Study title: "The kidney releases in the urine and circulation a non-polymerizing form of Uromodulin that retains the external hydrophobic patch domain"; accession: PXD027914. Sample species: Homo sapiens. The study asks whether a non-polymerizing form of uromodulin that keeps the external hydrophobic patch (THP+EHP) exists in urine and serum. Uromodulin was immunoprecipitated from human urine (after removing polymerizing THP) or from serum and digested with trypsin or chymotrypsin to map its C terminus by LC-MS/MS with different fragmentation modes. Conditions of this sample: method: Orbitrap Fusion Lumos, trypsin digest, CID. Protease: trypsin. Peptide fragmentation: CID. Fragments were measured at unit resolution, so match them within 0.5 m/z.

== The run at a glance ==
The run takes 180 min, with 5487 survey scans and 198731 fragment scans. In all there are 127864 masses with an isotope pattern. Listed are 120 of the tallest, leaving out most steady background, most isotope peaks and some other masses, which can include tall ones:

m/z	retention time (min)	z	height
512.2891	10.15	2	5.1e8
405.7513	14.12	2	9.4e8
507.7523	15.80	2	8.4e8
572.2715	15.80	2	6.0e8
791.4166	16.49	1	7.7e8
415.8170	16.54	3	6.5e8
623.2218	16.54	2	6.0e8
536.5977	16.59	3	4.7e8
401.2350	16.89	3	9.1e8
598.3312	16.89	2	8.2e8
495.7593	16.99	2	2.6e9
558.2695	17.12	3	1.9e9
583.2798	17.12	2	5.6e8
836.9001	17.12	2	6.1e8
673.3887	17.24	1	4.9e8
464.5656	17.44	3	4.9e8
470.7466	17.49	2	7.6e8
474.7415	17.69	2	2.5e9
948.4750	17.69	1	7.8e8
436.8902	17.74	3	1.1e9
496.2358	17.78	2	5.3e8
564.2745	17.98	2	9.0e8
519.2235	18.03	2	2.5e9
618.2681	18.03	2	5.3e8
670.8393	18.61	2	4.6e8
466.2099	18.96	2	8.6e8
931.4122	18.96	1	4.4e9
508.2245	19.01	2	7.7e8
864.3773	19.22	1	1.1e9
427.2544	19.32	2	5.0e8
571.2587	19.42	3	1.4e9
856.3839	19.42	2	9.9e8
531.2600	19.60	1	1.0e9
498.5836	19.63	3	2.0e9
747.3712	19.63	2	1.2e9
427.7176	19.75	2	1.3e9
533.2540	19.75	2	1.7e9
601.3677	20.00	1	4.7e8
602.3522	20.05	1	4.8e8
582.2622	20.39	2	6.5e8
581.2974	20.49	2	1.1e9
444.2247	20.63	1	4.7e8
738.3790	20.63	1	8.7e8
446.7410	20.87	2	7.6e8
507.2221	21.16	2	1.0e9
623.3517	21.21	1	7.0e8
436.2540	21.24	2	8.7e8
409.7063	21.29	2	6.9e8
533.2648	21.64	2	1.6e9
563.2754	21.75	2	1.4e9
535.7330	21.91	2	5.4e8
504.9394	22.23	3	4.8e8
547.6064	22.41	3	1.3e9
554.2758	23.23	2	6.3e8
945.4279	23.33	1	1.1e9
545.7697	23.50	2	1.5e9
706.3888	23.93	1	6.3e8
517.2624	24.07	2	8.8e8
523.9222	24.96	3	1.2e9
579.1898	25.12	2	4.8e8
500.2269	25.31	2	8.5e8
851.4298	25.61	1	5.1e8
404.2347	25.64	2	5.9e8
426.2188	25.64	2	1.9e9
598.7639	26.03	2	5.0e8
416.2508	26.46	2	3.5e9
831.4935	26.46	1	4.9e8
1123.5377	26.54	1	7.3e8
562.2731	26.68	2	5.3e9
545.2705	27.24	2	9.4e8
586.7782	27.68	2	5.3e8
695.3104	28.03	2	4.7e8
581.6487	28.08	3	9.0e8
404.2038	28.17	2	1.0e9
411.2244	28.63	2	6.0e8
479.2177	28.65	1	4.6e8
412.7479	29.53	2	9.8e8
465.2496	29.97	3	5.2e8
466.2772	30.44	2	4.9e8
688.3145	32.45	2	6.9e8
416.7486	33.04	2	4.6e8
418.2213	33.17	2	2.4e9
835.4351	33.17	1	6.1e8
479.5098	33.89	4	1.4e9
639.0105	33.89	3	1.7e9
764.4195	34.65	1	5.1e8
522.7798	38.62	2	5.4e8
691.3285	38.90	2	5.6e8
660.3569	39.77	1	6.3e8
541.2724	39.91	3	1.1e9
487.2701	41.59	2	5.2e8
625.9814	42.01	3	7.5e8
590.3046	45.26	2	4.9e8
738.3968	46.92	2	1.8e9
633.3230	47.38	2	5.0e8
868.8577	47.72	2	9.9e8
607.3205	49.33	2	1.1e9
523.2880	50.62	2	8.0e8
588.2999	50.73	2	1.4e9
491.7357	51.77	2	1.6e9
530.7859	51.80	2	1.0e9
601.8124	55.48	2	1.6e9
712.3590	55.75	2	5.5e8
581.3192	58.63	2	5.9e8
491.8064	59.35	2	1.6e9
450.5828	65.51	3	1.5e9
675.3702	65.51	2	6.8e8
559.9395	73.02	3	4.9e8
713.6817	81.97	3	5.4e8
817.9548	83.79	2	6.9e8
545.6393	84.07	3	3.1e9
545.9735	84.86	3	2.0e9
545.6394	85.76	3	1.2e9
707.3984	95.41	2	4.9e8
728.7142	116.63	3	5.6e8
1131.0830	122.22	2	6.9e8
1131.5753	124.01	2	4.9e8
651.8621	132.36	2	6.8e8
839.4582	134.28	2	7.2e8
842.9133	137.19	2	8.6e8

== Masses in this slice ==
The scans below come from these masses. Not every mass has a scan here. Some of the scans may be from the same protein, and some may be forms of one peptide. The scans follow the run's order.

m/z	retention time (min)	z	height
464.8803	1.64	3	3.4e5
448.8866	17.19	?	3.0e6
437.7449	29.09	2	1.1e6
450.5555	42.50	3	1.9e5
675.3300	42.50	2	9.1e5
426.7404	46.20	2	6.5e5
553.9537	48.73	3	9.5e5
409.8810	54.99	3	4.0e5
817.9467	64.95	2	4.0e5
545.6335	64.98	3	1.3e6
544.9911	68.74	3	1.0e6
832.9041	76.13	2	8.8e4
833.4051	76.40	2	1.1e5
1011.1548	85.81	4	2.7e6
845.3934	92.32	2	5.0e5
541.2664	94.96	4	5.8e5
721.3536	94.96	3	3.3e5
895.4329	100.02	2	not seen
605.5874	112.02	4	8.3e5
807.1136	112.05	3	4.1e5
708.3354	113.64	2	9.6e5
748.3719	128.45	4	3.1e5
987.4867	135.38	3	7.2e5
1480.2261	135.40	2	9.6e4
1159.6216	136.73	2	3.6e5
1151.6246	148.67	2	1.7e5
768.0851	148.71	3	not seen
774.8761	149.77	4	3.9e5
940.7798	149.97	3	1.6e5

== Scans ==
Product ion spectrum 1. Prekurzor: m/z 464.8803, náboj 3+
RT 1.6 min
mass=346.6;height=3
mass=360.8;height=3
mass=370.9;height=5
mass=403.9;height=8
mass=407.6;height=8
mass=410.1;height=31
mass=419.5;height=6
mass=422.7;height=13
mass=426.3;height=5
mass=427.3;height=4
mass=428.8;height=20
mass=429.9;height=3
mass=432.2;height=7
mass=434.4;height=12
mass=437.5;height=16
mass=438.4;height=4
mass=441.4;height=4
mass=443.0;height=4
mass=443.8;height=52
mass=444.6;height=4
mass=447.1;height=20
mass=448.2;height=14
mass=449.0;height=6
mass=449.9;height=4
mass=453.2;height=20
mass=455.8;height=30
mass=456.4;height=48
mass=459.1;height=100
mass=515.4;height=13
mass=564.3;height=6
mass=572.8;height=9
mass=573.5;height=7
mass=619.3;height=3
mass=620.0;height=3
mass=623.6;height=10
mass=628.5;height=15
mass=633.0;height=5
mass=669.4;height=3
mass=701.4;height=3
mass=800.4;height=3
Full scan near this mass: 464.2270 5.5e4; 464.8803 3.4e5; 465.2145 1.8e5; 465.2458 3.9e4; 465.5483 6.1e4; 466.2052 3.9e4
Annotation: 564.3: y4; 346.6: y5^2+; 447.1: y7^2+; 515.4: y8^2+; 572.8: y9^2+; 623.6: y10^2+; 701.4: b6; 459.1: p-18^3+
Peptide candidates:
1. M(ox)TDHSIKEC(cam)QK, confident

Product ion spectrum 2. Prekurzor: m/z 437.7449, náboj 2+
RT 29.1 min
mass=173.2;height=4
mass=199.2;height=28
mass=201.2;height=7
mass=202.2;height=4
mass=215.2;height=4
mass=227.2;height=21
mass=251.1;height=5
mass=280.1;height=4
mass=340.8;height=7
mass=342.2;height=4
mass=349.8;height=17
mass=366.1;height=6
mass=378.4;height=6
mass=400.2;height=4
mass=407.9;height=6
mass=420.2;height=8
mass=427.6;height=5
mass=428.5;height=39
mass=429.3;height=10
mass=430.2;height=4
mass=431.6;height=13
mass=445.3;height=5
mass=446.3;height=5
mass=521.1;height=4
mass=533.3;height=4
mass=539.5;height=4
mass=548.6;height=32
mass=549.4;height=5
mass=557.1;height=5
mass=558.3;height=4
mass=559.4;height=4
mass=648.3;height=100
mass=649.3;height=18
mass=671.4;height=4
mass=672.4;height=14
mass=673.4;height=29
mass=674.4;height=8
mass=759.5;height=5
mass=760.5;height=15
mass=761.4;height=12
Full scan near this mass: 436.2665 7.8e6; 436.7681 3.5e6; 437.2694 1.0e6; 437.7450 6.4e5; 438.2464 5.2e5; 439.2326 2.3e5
Annotation: 533.3: y4; 648.3: y5; 227.2: b2; 342.2: b3; 199.2: a2; 672.4: a6; 428.5: p-18^2+; 649.3: y5 M+1
Peptide candidates:
1. IIDC(cam)VVR, doubtful

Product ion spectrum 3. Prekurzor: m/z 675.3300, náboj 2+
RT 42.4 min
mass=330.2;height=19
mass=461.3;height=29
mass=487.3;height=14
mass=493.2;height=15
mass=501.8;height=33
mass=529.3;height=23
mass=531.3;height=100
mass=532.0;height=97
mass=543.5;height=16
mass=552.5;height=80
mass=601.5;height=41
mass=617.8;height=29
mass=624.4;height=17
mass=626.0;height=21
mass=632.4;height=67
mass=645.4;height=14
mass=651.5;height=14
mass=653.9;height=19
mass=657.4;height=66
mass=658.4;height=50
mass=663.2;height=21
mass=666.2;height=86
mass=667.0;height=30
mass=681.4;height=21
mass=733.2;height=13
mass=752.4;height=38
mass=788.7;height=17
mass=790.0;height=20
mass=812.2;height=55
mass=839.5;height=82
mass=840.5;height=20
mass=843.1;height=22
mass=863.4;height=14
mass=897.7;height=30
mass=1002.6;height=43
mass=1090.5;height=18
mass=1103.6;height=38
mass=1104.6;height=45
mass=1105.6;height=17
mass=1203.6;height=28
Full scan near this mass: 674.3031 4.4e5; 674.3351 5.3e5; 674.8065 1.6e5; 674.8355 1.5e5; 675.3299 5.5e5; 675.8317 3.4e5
Annotation: 487.3: y4; 624.4: y5; 681.4: y6; 752.4: y7; 839.5: y8; 1002.6: y9; 501.8: y9^2+; 1103.6: y10; 552.5: y10^2+; 617.8: y11^2+; 863.4: b8; 1090.5: b10; 1203.6: b11; 543.5: y10-18^2+; 330.2: b3-18; 493.2: b4-18; 666.2: p-18^2+; 840.5: y8 M+1
Peptide candidates:
1. N(deam)MTYSAGHNLLK, confident

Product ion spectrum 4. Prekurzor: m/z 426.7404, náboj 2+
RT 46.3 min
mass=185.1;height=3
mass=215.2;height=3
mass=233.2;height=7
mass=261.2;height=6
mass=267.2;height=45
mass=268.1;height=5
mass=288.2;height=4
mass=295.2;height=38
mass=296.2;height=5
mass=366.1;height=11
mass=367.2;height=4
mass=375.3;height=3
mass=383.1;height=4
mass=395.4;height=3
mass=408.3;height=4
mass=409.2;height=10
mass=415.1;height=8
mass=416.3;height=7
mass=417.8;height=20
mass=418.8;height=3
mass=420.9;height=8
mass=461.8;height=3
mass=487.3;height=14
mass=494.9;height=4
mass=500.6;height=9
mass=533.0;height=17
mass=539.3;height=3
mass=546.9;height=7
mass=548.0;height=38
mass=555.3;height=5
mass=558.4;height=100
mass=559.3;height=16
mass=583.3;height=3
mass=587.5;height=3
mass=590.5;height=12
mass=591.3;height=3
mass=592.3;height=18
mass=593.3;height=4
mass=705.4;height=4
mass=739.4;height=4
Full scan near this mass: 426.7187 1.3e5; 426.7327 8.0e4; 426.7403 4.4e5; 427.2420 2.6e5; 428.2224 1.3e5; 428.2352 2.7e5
Annotation: 288.2: y2; 416.3: y3; 487.3: y4; 558.4: y5; 705.4: y6; 295.2: b2; 366.1: b3; 267.2: a2; 417.8: p-18^2+; 367.2: b3 M+1; 559.3: y5 M+1
Peptide candidates:
1. FFAAQLR, confident

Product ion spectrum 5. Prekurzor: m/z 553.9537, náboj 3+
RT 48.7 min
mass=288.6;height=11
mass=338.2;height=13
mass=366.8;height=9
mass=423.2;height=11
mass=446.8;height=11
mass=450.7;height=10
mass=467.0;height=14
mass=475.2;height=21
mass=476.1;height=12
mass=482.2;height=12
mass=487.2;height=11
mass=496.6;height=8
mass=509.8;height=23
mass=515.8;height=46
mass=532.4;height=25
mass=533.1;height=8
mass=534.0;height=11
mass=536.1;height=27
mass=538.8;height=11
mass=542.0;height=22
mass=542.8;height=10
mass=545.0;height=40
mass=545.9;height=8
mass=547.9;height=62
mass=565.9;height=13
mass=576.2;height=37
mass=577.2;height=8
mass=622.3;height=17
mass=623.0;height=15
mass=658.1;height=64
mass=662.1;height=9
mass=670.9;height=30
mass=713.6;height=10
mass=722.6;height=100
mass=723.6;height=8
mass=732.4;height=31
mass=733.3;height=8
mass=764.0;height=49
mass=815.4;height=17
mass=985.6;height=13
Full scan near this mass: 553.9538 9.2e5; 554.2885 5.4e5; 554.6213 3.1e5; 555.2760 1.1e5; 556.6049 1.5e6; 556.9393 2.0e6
Annotation: 338.2: y2; 475.2: y3; 576.2: y4; 288.6: y4^2+; 732.4: y6; 366.8: y6^2+; 423.2: y7^2+; 565.9: y9^2+; 622.3: y10^2+; 658.1: y11^2+; 722.6: y12^2+; 482.2: y12^3+; 515.8: y13^3+; 815.4: b7; 985.6: b9; 662.1: b12^2+; 764.0: y13-18^2+; 534.0: b10-18^2+; 547.9: p-18^3+; 577.2: y4 M+1; 733.3: y6 M+1
Peptide candidates:
1. DTEALRELGVTHYR, confident

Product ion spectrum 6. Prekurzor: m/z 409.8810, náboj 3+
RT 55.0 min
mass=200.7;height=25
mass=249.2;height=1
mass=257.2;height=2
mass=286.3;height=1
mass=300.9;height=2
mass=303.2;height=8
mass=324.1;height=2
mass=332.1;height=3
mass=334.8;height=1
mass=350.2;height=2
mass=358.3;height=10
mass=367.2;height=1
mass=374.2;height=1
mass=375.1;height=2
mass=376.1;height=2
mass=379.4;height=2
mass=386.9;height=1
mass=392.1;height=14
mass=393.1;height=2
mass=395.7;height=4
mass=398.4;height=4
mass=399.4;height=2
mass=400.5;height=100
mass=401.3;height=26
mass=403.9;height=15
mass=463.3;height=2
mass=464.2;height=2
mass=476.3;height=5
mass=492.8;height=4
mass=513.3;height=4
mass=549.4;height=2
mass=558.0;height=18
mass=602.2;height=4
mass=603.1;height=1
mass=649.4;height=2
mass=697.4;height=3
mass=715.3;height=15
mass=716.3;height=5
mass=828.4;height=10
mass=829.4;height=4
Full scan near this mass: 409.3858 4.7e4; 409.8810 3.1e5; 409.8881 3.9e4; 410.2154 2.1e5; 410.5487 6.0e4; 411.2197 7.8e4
Annotation: 303.2: y2; 400.5: y3; 200.7: y3^2+; 513.3: y4; 476.3: y7^2+; 558.0: y8^2+; 300.9: b4^2+; 715.3: b5; 358.3: b5^2+; 828.4: b6; 697.4: b5-18; 403.9: p-18^3+; 401.3: y3 M+1; 716.3: b5 M+1; 829.4: b6 M+1
Peptide candidates:
1. LYHWDLPQR, confident

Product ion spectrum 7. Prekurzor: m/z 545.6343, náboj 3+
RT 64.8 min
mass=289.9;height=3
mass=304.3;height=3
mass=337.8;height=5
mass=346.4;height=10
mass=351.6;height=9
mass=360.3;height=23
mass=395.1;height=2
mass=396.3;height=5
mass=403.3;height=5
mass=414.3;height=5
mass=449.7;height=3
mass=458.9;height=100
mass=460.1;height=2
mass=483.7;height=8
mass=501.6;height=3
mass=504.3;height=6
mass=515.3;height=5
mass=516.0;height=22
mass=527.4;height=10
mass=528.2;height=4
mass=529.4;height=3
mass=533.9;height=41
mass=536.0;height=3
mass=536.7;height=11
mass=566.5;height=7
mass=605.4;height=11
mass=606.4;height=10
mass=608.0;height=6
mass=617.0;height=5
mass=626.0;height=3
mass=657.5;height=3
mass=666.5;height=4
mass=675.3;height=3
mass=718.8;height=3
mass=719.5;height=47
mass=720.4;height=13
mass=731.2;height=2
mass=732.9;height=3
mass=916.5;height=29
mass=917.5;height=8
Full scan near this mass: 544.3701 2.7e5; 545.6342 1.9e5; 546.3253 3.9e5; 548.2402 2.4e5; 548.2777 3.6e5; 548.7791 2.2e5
Annotation: 304.3: y2; 403.3: y3; 504.3: y4; 605.4: y5; 916.5: y8; 458.9: y8^2+; 515.3: y9^2+; 719.5: b6; 360.3: b6^2+; 516.0: b9^2+; 566.5: b10^2+; 617.0: b11^2+; 666.5: b12^2+; 720.4: b6 M+1; 917.5: y8 M+1
Peptide candidates:
1. LHNQLLPN(deam)VTTVER, fairly confident

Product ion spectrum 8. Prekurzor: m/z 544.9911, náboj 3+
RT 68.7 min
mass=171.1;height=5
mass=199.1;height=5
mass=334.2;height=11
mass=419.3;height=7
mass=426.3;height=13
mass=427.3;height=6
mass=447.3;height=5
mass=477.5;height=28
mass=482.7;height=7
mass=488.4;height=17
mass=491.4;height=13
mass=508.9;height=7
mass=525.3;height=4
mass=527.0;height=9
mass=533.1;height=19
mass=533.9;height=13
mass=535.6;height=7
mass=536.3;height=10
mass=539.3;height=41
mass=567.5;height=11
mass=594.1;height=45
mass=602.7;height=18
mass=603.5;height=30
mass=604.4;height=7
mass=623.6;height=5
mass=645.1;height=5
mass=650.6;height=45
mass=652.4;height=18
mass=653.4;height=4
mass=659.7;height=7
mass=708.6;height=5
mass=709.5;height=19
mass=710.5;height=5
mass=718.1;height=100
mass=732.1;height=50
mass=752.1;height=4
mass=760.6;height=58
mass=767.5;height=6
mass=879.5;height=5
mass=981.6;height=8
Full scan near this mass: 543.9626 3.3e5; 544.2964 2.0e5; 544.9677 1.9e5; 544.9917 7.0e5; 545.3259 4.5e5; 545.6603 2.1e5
Annotation: 426.3: y4; 652.4: y6; 879.5: y8; 508.9: y9^2+; 594.1: y11^2+; 650.6: y12^2+; 732.1: y13^2+; 488.4: y13^3+; 760.6: y14^2+; 171.1: b2; 334.2: b3; 447.3: b4; 981.6: b9; 491.4: b9^2+; 708.6: b13^2+; 419.3: a4; 653.4: y6 M+1
Peptide candidates:
1. LGYLVAHNLLLAHAK, confident

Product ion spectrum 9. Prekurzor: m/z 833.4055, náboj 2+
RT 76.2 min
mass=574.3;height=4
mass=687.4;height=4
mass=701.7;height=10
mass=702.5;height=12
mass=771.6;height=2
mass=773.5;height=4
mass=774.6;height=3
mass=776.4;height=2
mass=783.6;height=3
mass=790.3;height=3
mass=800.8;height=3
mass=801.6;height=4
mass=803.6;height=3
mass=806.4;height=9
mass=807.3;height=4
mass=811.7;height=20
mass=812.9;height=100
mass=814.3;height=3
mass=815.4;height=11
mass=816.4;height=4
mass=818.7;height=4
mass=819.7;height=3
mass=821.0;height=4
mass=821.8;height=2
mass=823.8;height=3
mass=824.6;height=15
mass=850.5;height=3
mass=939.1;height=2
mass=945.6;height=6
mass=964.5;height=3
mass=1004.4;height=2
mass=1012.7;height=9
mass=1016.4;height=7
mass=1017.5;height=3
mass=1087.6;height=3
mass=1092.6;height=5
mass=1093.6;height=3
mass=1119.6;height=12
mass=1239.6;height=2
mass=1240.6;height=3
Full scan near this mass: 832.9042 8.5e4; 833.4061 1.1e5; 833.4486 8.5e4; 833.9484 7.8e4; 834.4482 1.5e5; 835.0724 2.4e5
Annotation: 574.3: y5; 687.4: y6; 850.5: y7; 964.5: y8; 1092.6: y9; 1239.6: y10; 701.7: y11^2+; 815.4: b6; 816.4: b6 M+1; 1093.6: y9 M+1
Peptide candidates:
1. VYYM(ox)QNYINEALK as its M+1 isotope, confident

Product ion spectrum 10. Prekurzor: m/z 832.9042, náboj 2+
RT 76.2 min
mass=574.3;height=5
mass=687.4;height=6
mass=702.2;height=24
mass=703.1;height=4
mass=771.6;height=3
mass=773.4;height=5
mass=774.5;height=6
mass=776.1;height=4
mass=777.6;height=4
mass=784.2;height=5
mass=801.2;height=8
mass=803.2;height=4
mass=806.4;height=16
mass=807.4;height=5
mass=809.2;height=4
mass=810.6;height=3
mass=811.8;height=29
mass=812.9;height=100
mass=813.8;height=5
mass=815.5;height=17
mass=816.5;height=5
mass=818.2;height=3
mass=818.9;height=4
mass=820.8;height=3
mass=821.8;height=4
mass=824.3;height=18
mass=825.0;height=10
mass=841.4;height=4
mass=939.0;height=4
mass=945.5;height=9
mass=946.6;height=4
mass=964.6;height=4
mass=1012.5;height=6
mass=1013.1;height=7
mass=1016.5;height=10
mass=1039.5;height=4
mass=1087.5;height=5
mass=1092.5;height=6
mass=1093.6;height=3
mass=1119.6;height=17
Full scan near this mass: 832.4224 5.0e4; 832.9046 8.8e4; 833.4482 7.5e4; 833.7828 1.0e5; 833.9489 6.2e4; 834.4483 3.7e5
Annotation: 574.3: y5; 687.4: y6; 964.6: y8; 1092.5: y9; 702.2: y11^2+; 815.5: b6; 816.5: b6 M+1; 1093.6: y9 M+1
Peptide candidates:
1. VYYM(ox)QNYINEALK, confident

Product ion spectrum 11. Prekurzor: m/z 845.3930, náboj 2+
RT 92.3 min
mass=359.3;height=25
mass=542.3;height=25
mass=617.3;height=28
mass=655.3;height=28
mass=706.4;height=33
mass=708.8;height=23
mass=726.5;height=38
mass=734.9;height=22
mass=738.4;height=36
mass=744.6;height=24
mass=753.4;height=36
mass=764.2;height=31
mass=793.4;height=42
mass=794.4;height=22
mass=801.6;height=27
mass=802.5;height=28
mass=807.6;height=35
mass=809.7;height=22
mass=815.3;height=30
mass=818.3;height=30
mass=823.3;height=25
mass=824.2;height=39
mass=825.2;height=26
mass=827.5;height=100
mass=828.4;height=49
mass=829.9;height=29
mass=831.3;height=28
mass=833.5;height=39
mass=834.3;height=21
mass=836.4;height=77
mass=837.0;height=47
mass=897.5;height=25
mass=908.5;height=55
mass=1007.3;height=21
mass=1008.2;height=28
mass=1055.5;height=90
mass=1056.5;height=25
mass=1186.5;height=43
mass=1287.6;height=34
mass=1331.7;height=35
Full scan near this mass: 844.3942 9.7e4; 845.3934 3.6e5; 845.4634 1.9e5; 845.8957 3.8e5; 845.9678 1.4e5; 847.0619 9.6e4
Annotation: 706.4: y6; 793.4: y7; 908.5: y8; 1055.5: y9; 1186.5: y10; 1287.6: y11; 753.4: y13^2+; 897.5: b8; 744.6: y13-18^2+; 617.3: b6-18; 836.4: p-18^2+; 794.4: y7 M+1; 1056.5: y9 M+1
Peptide candidates:
1. LAFATMFN(deam)SSEQSQK, confident

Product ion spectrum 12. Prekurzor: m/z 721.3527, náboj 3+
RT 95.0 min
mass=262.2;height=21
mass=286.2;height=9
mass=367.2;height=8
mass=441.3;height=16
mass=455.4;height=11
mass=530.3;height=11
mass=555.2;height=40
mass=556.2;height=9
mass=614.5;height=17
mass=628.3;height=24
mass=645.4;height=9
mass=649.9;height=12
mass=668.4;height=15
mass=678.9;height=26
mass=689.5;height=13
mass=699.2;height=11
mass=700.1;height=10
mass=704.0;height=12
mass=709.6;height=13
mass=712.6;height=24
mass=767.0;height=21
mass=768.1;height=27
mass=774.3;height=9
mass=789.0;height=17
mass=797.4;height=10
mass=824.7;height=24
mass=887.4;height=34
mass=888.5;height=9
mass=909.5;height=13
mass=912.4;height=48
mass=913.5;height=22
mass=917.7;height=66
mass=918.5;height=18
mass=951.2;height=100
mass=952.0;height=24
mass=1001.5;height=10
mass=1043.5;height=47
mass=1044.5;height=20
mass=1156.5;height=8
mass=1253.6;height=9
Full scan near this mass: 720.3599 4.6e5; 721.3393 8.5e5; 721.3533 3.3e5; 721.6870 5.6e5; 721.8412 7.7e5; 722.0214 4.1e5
Annotation: 262.2: y2; 628.3: y6; 699.2: y7; 909.5: y9; 455.4: y9^2+; 767.0: y14^2+; 824.7: y15^2+; 917.7: y16^2+; 649.9: y17^3+; 678.9: y18^3+; 1253.6: b11; 768.1: b14^2+; 951.2: b18^2+
Peptide candidates:
1. GASIWDTFTHHPLAPPGDSR, fairly confident

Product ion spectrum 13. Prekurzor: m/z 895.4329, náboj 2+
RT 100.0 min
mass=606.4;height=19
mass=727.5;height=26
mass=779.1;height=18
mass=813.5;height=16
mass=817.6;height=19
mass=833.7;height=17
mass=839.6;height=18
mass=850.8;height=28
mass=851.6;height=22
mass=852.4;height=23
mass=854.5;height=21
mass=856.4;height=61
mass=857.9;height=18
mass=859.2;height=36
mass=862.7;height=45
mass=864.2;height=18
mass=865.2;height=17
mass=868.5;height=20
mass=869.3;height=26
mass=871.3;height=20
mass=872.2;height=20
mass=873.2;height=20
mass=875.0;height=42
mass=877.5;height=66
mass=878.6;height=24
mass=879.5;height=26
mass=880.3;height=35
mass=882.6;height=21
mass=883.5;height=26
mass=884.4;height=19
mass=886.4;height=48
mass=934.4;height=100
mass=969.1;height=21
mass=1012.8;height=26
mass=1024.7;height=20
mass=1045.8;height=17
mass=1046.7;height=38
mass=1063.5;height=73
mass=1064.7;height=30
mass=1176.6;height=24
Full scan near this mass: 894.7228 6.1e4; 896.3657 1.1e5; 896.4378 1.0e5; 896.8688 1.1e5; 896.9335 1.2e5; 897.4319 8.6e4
Annotation: 606.4: y5; 934.4: y8; 1063.5: y9; 1176.6: y10; 727.5: b6; 856.4: b7; 886.4: p-18^2+; 1064.7: y9 M+1
Peptide candidates:
1. LQADWIEPAC(cam)PFSQK, fairly confident

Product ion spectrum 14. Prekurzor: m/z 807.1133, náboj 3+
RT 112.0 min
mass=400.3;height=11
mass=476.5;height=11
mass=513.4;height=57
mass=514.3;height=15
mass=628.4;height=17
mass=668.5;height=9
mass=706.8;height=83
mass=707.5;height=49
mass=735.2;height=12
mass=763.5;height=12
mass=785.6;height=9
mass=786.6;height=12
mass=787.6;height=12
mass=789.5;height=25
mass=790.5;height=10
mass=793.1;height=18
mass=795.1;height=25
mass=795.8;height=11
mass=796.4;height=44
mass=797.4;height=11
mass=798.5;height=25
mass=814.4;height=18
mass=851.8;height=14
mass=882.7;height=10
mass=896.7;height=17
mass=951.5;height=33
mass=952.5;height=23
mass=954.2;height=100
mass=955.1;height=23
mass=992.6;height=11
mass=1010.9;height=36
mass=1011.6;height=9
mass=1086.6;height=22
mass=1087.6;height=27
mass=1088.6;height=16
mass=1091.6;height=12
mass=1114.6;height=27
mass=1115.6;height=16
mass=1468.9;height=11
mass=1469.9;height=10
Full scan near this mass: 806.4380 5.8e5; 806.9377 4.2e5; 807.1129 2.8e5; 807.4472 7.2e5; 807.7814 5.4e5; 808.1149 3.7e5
Against scan 6, the neutral mass is about 1191.70 Da heavier. The peaks in common include scan 6's y3, y4 and y7^2+. Shifted by that mass, divided by the ion's charge: that scan's b4^2+ to 896.7 (b15^2+ here), b5^2+ to 954.2 (b16^2+ here).
Annotation: 400.3: y3; 513.4: y4; 628.4: y5; 814.4: y6; 951.5: y7; 476.5: y7^2+; 1114.6: y8; 668.5: b6; 796.4: b7; 992.6: b9; 1091.6: b10; 1468.9: b13; 735.2: b13^2+; 896.7: b15^2+; 954.2: b16^2+; 706.8: b18^3+; 1010.9: b17^2+ or y17^2+; 514.3: y4 M+1; 952.5: y7 M+1; 1115.6: y8 M+1; 1469.9: b13 M+1
Peptide candidates:
1. LRELGVQPVVTLYHWDLPQR, confident

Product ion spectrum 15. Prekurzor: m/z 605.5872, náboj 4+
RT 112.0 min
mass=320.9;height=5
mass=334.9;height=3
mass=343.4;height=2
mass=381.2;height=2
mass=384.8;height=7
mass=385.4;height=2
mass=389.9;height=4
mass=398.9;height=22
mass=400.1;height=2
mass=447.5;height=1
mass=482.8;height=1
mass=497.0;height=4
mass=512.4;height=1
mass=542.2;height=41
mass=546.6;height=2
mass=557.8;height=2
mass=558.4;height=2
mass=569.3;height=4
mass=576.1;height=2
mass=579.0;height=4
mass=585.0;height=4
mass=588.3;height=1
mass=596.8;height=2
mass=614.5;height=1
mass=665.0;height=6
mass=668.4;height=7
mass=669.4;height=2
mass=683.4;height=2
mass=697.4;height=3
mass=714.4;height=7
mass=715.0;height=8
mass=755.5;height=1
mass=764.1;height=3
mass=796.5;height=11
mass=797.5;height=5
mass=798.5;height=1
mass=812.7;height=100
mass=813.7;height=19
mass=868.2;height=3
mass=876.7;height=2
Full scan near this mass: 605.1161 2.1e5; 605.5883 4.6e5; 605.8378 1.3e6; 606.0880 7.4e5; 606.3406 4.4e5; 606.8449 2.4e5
Annotation: 557.8: y8^2+; 665.0: y10^2+; 714.4: y11^2+; 764.1: y12^2+; 812.7: y13^2+; 542.2: y13^3+; 569.3: b5; 668.4: b6; 334.9: b6^2+; 796.5: b7; 398.9: b7^2+; 546.6: b10^2+; 596.8: b11^2+; 669.4: b6 M+1
Peptide candidates:
1. LRELGVQPVVTLYHWDLPQR, confident

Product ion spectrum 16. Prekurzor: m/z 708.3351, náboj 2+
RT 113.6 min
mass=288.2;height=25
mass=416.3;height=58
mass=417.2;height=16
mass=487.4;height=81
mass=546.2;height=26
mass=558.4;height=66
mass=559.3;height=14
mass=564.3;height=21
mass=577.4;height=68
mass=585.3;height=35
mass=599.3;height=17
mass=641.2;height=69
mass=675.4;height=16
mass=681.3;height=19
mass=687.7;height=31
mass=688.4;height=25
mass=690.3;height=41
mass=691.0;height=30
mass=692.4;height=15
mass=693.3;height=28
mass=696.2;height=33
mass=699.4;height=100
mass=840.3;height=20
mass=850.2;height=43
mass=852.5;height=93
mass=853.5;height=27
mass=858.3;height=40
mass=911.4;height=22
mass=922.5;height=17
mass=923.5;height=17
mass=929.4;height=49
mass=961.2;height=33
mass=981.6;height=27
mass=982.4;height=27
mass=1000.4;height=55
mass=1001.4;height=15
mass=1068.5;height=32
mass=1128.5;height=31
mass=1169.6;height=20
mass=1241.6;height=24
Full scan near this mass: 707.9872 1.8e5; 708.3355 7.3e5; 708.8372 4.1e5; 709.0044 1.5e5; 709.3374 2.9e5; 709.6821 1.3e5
Relative to scan 4, the neutral mass is about 563.19 Da heavier. The peaks in common include that scan's y2, y3, y4 and y5. Moved by the same mass: that scan's b2 to 858.3 (b7 here), b3 to 929.4 (b8 here).
Annotation: 288.2: y2; 416.3: y3; 487.4: y4; 558.4: y5; 852.5: y7; 981.6: y8; 1068.5: y9; 1169.6: y10; 585.3: y10^2+; 564.3: b5; 858.3: b7; 929.4: b8; 1000.4: b9; 1128.5: b10; 1241.6: b11; 688.4: y6-17; 546.2: b5-18; 693.3: b6-18; 840.3: b7-18; 911.4: b8-18; 699.4: p-18^2+; 559.3: y5 M+1; 853.5: y7 M+1; 1001.4: b9 M+1
Peptide candidates:
1. N(deam)MTSEFFAAQLR, confident

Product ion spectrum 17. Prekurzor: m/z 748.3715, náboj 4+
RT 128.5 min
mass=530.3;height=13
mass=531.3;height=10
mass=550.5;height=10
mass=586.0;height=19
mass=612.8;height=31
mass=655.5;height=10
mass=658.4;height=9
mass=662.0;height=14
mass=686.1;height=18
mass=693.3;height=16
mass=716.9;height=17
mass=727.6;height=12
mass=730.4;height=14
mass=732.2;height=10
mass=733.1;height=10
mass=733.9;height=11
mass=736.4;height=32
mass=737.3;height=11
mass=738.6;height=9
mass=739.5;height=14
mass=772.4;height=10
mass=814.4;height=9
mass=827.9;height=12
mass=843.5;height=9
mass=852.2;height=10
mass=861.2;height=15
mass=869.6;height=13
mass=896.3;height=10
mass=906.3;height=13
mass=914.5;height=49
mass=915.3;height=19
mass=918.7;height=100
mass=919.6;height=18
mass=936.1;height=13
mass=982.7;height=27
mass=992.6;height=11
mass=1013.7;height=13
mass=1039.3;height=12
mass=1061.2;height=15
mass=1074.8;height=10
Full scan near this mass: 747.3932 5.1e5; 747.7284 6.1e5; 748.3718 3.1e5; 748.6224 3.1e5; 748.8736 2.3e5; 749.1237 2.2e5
Annotation: 918.7: y15^2+; 612.8: y15^3+; 982.7: y16^2+; 1039.3: y17^2+; 1074.8: y18^2+; 772.4: b6; 843.5: b7; 896.3: b8-18 or b16^2+; 914.5: b8 or y23^3+
Peptide candidates:
1. SYC(cam)VDFAAIQPQIALLQEM(ox)HVTHFR, fairly confident

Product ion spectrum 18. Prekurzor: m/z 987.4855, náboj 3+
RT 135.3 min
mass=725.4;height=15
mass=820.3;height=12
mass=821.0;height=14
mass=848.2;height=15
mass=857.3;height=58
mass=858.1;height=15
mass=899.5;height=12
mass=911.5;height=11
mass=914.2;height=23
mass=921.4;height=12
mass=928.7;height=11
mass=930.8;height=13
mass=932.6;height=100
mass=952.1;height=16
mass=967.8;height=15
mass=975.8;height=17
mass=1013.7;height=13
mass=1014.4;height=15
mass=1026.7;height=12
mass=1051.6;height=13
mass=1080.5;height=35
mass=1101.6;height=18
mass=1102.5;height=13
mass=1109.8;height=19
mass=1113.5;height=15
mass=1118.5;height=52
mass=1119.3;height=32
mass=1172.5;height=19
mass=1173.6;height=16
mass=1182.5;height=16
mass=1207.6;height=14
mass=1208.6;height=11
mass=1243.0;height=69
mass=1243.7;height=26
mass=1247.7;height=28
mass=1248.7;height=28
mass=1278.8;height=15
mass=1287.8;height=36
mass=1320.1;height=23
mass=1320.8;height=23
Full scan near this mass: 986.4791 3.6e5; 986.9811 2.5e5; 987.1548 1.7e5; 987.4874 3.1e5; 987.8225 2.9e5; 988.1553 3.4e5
Annotation: 899.5: y7; 1014.4: y8; 1101.6: y9; 1172.5: y10; 857.3: y16^2+; 1026.7: y19^2+; 1118.5: y21^2+; 1182.5: y23^2+; 1287.8: y25^2+; 725.4: b8; 930.8: b20^2+; 1320.1: b27^2+; 921.4: y17^2+ or b20-18^2+; 1102.5: y9 M+1; 1173.6: y10 M+1
Peptide candidates:
1. N(deam)ASLPLGAPSPLQ(deam)PATGDVASDSYNNVFR, tentative
2. N(deam)ASLPLGAPSPLQPATGDVASDSYN(deam)NVFR, doubtful
3. N(deam)ASLPLGAPSPLQPATGDVASDSYNN(deam)VFR, doubtful
4. N(deam)ASLPLGAPSPLQPATGDVASDSYNNVFR as its M+1 isotope, doubtful

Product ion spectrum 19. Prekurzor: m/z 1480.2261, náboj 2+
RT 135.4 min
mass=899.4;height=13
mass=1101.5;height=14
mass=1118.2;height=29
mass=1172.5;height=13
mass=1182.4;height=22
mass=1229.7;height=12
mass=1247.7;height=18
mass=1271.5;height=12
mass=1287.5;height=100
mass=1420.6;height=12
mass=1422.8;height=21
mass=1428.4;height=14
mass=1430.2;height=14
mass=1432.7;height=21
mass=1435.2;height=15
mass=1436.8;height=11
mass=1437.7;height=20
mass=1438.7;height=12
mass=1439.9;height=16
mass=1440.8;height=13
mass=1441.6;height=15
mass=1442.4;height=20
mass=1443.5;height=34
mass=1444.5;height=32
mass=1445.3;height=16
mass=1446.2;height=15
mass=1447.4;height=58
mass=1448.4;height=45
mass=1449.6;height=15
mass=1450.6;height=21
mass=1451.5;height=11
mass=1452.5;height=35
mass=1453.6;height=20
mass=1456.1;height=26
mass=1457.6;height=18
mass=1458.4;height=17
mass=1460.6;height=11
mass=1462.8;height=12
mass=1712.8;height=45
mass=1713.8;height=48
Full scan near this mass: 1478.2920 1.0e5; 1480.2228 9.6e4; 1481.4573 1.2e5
Annotation: 899.4: y7; 1172.5: y10; 1271.5: y11; 1443.5: y13; 1712.8: y16; 1118.2: y21^2+; 1182.4: y23^2+; 1287.5: y25^2+; 1422.8: y28^2+; 1247.7: b13; 1229.7: b13-18; 1101.5: y9 or b12-18; 1444.5: y13 M+1; 1713.8: y16 M+1
Peptide candidates:
1. N(deam)ASLPLGAPSPLQPATGDVASDSYNNVFR, tentative
2. NASLPLGAPSPLQ(deam)PATGDVASDSYNNVFR, doubtful

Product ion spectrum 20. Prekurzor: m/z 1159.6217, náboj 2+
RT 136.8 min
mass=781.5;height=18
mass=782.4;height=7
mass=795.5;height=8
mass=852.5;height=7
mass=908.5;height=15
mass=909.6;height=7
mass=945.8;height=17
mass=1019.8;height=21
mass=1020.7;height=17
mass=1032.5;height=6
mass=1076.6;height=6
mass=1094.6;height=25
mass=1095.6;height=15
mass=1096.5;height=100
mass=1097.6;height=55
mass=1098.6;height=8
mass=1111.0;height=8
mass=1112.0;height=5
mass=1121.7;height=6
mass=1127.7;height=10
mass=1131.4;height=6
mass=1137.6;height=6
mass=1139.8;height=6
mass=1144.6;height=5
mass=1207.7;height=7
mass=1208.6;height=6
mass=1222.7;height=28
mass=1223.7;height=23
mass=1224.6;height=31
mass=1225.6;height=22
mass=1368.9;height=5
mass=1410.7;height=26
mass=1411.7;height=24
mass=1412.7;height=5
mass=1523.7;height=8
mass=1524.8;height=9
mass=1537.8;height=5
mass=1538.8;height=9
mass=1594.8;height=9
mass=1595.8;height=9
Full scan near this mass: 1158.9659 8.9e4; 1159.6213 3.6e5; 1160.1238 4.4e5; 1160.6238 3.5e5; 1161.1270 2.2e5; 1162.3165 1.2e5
Annotation: 781.5: y7; 852.5: y8; 1096.5: y10; 1224.6: y11; 1410.7: y12; 1523.7: y13; 1594.8: y14; 945.8: y17^2+; 795.5: b8; 908.5: b9; 1094.6: b10; 1222.7: b11; 1537.8: b14; 1207.7: y11-17; 1076.6: b10-18; 782.4: y7 M+1; 909.6: b9 M+1; 1095.6: b10 M+1; 1097.6: y10 M+1; 1208.6: y11-17 M+1; 1223.7: b11 M+1; 1225.6: y11 M+1; 1411.7: y12 M+1; 1524.8: y13 M+1; 1595.8: y14 M+1
Peptide candidates:
1. VN(deam)ITPVVALWQPM(ox)APNQGLPR, leaning

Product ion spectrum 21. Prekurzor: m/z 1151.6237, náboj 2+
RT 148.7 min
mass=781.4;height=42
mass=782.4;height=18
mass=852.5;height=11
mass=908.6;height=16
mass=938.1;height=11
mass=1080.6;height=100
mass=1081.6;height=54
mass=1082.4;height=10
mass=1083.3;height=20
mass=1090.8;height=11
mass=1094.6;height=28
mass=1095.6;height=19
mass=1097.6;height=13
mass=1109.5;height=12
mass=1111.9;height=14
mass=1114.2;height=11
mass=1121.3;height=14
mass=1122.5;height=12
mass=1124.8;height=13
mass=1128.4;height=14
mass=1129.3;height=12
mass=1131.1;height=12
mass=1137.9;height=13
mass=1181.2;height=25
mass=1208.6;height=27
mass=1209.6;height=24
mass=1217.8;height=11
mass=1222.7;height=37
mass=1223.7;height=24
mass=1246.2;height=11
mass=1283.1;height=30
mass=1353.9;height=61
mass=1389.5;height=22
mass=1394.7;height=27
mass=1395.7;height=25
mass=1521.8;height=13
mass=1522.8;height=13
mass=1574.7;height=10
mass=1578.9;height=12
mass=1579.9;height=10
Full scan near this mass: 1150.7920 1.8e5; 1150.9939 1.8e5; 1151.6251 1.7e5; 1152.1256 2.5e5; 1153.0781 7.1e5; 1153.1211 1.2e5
Annotation: 781.4: y7; 852.5: y8; 1080.6: y10; 1208.6: y11; 1394.7: y12; 1578.9: y14; 908.6: b9; 1094.6: b10; 1222.7: b11; 1521.8: b14; 782.4: y7 M+1; 1081.6: y10 M+1; 1095.6: b10 M+1; 1209.6: y11 M+1; 1223.7: b11 M+1; 1395.7: y12 M+1; 1522.8: b14 M+1; 1579.9: y14 M+1
Peptide candidates:
1. VN(deam)ITPVVALWQPMAPNQGLPR, tentative

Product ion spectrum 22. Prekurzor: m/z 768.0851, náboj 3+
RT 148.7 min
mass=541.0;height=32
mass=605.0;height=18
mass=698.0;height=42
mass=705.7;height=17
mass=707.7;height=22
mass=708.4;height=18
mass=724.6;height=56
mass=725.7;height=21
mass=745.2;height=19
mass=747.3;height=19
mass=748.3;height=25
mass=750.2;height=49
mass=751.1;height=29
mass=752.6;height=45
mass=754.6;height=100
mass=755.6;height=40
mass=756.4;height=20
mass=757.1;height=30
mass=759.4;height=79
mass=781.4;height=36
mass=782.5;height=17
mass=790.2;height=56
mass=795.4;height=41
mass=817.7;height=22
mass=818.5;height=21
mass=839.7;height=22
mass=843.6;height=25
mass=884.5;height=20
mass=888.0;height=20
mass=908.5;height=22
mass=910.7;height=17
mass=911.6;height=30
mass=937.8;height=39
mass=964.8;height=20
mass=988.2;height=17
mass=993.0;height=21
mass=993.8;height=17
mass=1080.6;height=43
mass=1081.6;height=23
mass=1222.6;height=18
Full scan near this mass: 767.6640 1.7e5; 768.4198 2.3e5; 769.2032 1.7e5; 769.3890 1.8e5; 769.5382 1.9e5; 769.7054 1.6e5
Annotation: 781.4: y7; 1080.6: y10; 541.0: y10^2+; 605.0: y11^2+; 698.0: y12^2+; 754.6: y13^2+; 790.2: y14^2+; 839.7: y15^2+; 937.8: y17^2+; 988.2: y18^2+; 795.4: b8; 908.5: b9; 1222.6: b11; 752.6: b14-18^2+; 782.5: y7 M+1; 1081.6: y10 M+1
Peptide candidates:
1. VN(deam)ITPVVALWQPMAPNQGLPR, leaning

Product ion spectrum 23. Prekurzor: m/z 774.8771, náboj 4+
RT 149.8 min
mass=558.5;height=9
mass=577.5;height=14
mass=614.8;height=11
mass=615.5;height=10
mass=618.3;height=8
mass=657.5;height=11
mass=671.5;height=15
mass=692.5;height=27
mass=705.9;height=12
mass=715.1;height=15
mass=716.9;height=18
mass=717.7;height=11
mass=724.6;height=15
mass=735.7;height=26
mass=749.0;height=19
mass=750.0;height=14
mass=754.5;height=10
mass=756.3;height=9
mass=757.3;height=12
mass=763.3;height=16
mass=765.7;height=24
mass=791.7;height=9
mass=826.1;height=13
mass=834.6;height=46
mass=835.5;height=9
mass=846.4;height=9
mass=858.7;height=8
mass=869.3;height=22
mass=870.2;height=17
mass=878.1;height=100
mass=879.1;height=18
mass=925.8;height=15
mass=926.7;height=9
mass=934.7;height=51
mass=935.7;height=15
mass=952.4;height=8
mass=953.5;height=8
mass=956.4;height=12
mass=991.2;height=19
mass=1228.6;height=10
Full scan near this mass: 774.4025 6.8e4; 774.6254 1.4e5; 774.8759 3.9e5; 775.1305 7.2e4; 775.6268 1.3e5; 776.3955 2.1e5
Annotation: 846.4: y7; 577.5: y10^2+; 692.5: y12^2+; 749.0: y13^2+; 834.6: y15^2+; 878.1: y16^2+; 934.7: y17^2+; 991.2: y18^2+; 724.6: b6; 952.4: b8; 558.5: b9^2+; 1228.6: b10; 614.8: b10^2+; 671.5: b11^2+; 715.1: b12^2+; 757.3: y6-18
Peptide candidates:
1. FKYGDLPMYIISNGIDDGLHAEDDQLR as its M+1 isotope, fairly confident

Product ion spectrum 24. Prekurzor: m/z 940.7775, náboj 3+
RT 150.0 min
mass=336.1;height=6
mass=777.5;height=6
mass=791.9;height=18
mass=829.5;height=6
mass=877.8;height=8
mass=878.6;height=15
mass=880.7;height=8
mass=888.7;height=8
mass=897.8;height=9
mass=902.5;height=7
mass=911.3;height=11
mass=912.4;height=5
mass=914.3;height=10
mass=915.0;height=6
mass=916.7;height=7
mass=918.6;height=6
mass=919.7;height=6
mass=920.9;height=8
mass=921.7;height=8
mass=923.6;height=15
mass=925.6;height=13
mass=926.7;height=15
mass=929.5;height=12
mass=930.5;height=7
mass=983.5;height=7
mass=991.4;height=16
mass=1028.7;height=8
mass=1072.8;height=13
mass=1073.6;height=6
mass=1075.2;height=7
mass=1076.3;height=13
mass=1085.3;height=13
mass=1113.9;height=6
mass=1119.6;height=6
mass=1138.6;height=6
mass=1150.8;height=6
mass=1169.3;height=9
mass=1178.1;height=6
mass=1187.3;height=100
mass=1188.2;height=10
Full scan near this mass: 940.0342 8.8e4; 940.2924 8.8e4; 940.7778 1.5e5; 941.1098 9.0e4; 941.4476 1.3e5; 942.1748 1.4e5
Annotation: 983.5: y8; 877.8: y16^2+; 991.4: y18^2+; 1072.8: y19^2+; 336.1: b3; 919.7: b17^2+
Peptide candidates:
1. YGDLPMYIISNGIDDGLHAEDDQLR, fairly confident

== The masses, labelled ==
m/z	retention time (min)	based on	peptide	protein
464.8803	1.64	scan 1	M(ox)TDHSIKEC(cam)QK	KL
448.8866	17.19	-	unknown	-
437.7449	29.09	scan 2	IIDC(cam)VVR (only a guess)	SLC25A5 (or a close relative), if the peptide is right
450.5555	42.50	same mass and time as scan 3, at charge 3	N(deam)MTYSAGHNLLK	KL
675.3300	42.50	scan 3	N(deam)MTYSAGHNLLK	KL
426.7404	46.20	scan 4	FFAAQLR	GGT1 (or a close relative)
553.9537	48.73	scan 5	DTEALRELGVTHYR	KL
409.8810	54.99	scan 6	LYHWDLPQR	KL
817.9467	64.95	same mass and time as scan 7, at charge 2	LHNQLLPN(deam)VTTVER	GGT1 (or a close relative)
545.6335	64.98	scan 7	LHNQLLPN(deam)VTTVER	GGT1 (or a close relative)
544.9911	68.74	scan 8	LGYLVAHNLLLAHAK	KL
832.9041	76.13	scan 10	VYYM(ox)QNYINEALK	KL
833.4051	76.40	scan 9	VYYM(ox)QNYINEALK as its M+1 isotope	KL
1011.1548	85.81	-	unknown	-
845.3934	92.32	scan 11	LAFATMFN(deam)SSEQSQK	GGT1
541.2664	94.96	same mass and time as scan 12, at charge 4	GASIWDTFTHHPLAPPGDSR	KL
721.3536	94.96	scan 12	GASIWDTFTHHPLAPPGDSR	KL
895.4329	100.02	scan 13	LQADWIEPAC(cam)PFSQK	KL
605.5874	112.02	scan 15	LRELGVQPVVTLYHWDLPQR	KL
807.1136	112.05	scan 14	LRELGVQPVVTLYHWDLPQR	KL
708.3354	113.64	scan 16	N(deam)MTSEFFAAQLR	GGT1 (or a close relative)
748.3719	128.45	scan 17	SYC(cam)VDFAAIQPQIALLQEM(ox)HVTHFR	KL
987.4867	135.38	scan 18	N(deam)ASLPLGAPSPLQ(deam)PATGDVASDSYNNVFR (modification uncertain)	KL
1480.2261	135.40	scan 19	N(deam)ASLPLGAPSPLQPATGDVASDSYNNVFR (only a guess)	KL, if the peptide is right
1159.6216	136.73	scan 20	VN(deam)ITPVVALWQPM(ox)APNQGLPR (uncertain)	KL, if the peptide is right
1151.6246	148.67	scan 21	VN(deam)ITPVVALWQPMAPNQGLPR (uncertain)	KL, if the peptide is right
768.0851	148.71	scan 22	VN(deam)ITPVVALWQPMAPNQGLPR (uncertain)	KL, if the peptide is right
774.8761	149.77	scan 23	FKYGDLPMYIISNGIDDGLHAEDDQLR as its M+1 isotope	KL
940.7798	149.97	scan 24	YGDLPMYIISNGIDDGLHAEDDQLR	KL

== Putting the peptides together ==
- Scans 1, 3, 5, 6, 8, 9, 10, 12, 13, 14, 15, 17, 18, 23 and 24: 13 peptides of Klotho (KL, Q9UEF7). These scans cover residues 86-148, 180-199, 263-277, 308-318, 570-594, 694-705, 730-744 and 861-900 of its 1012 residues. Scans 19, 20, 21 and 22 may belong here too.
- Scans 4, 7, 11 and 16: 4 peptides of Glutathione hydrolase 1 proenzyme (GGT1, P19440). These scans cover residues 113-127, 344-355 and 504-517 of its 569 residues. 3 of the peptides could also come from a close relative.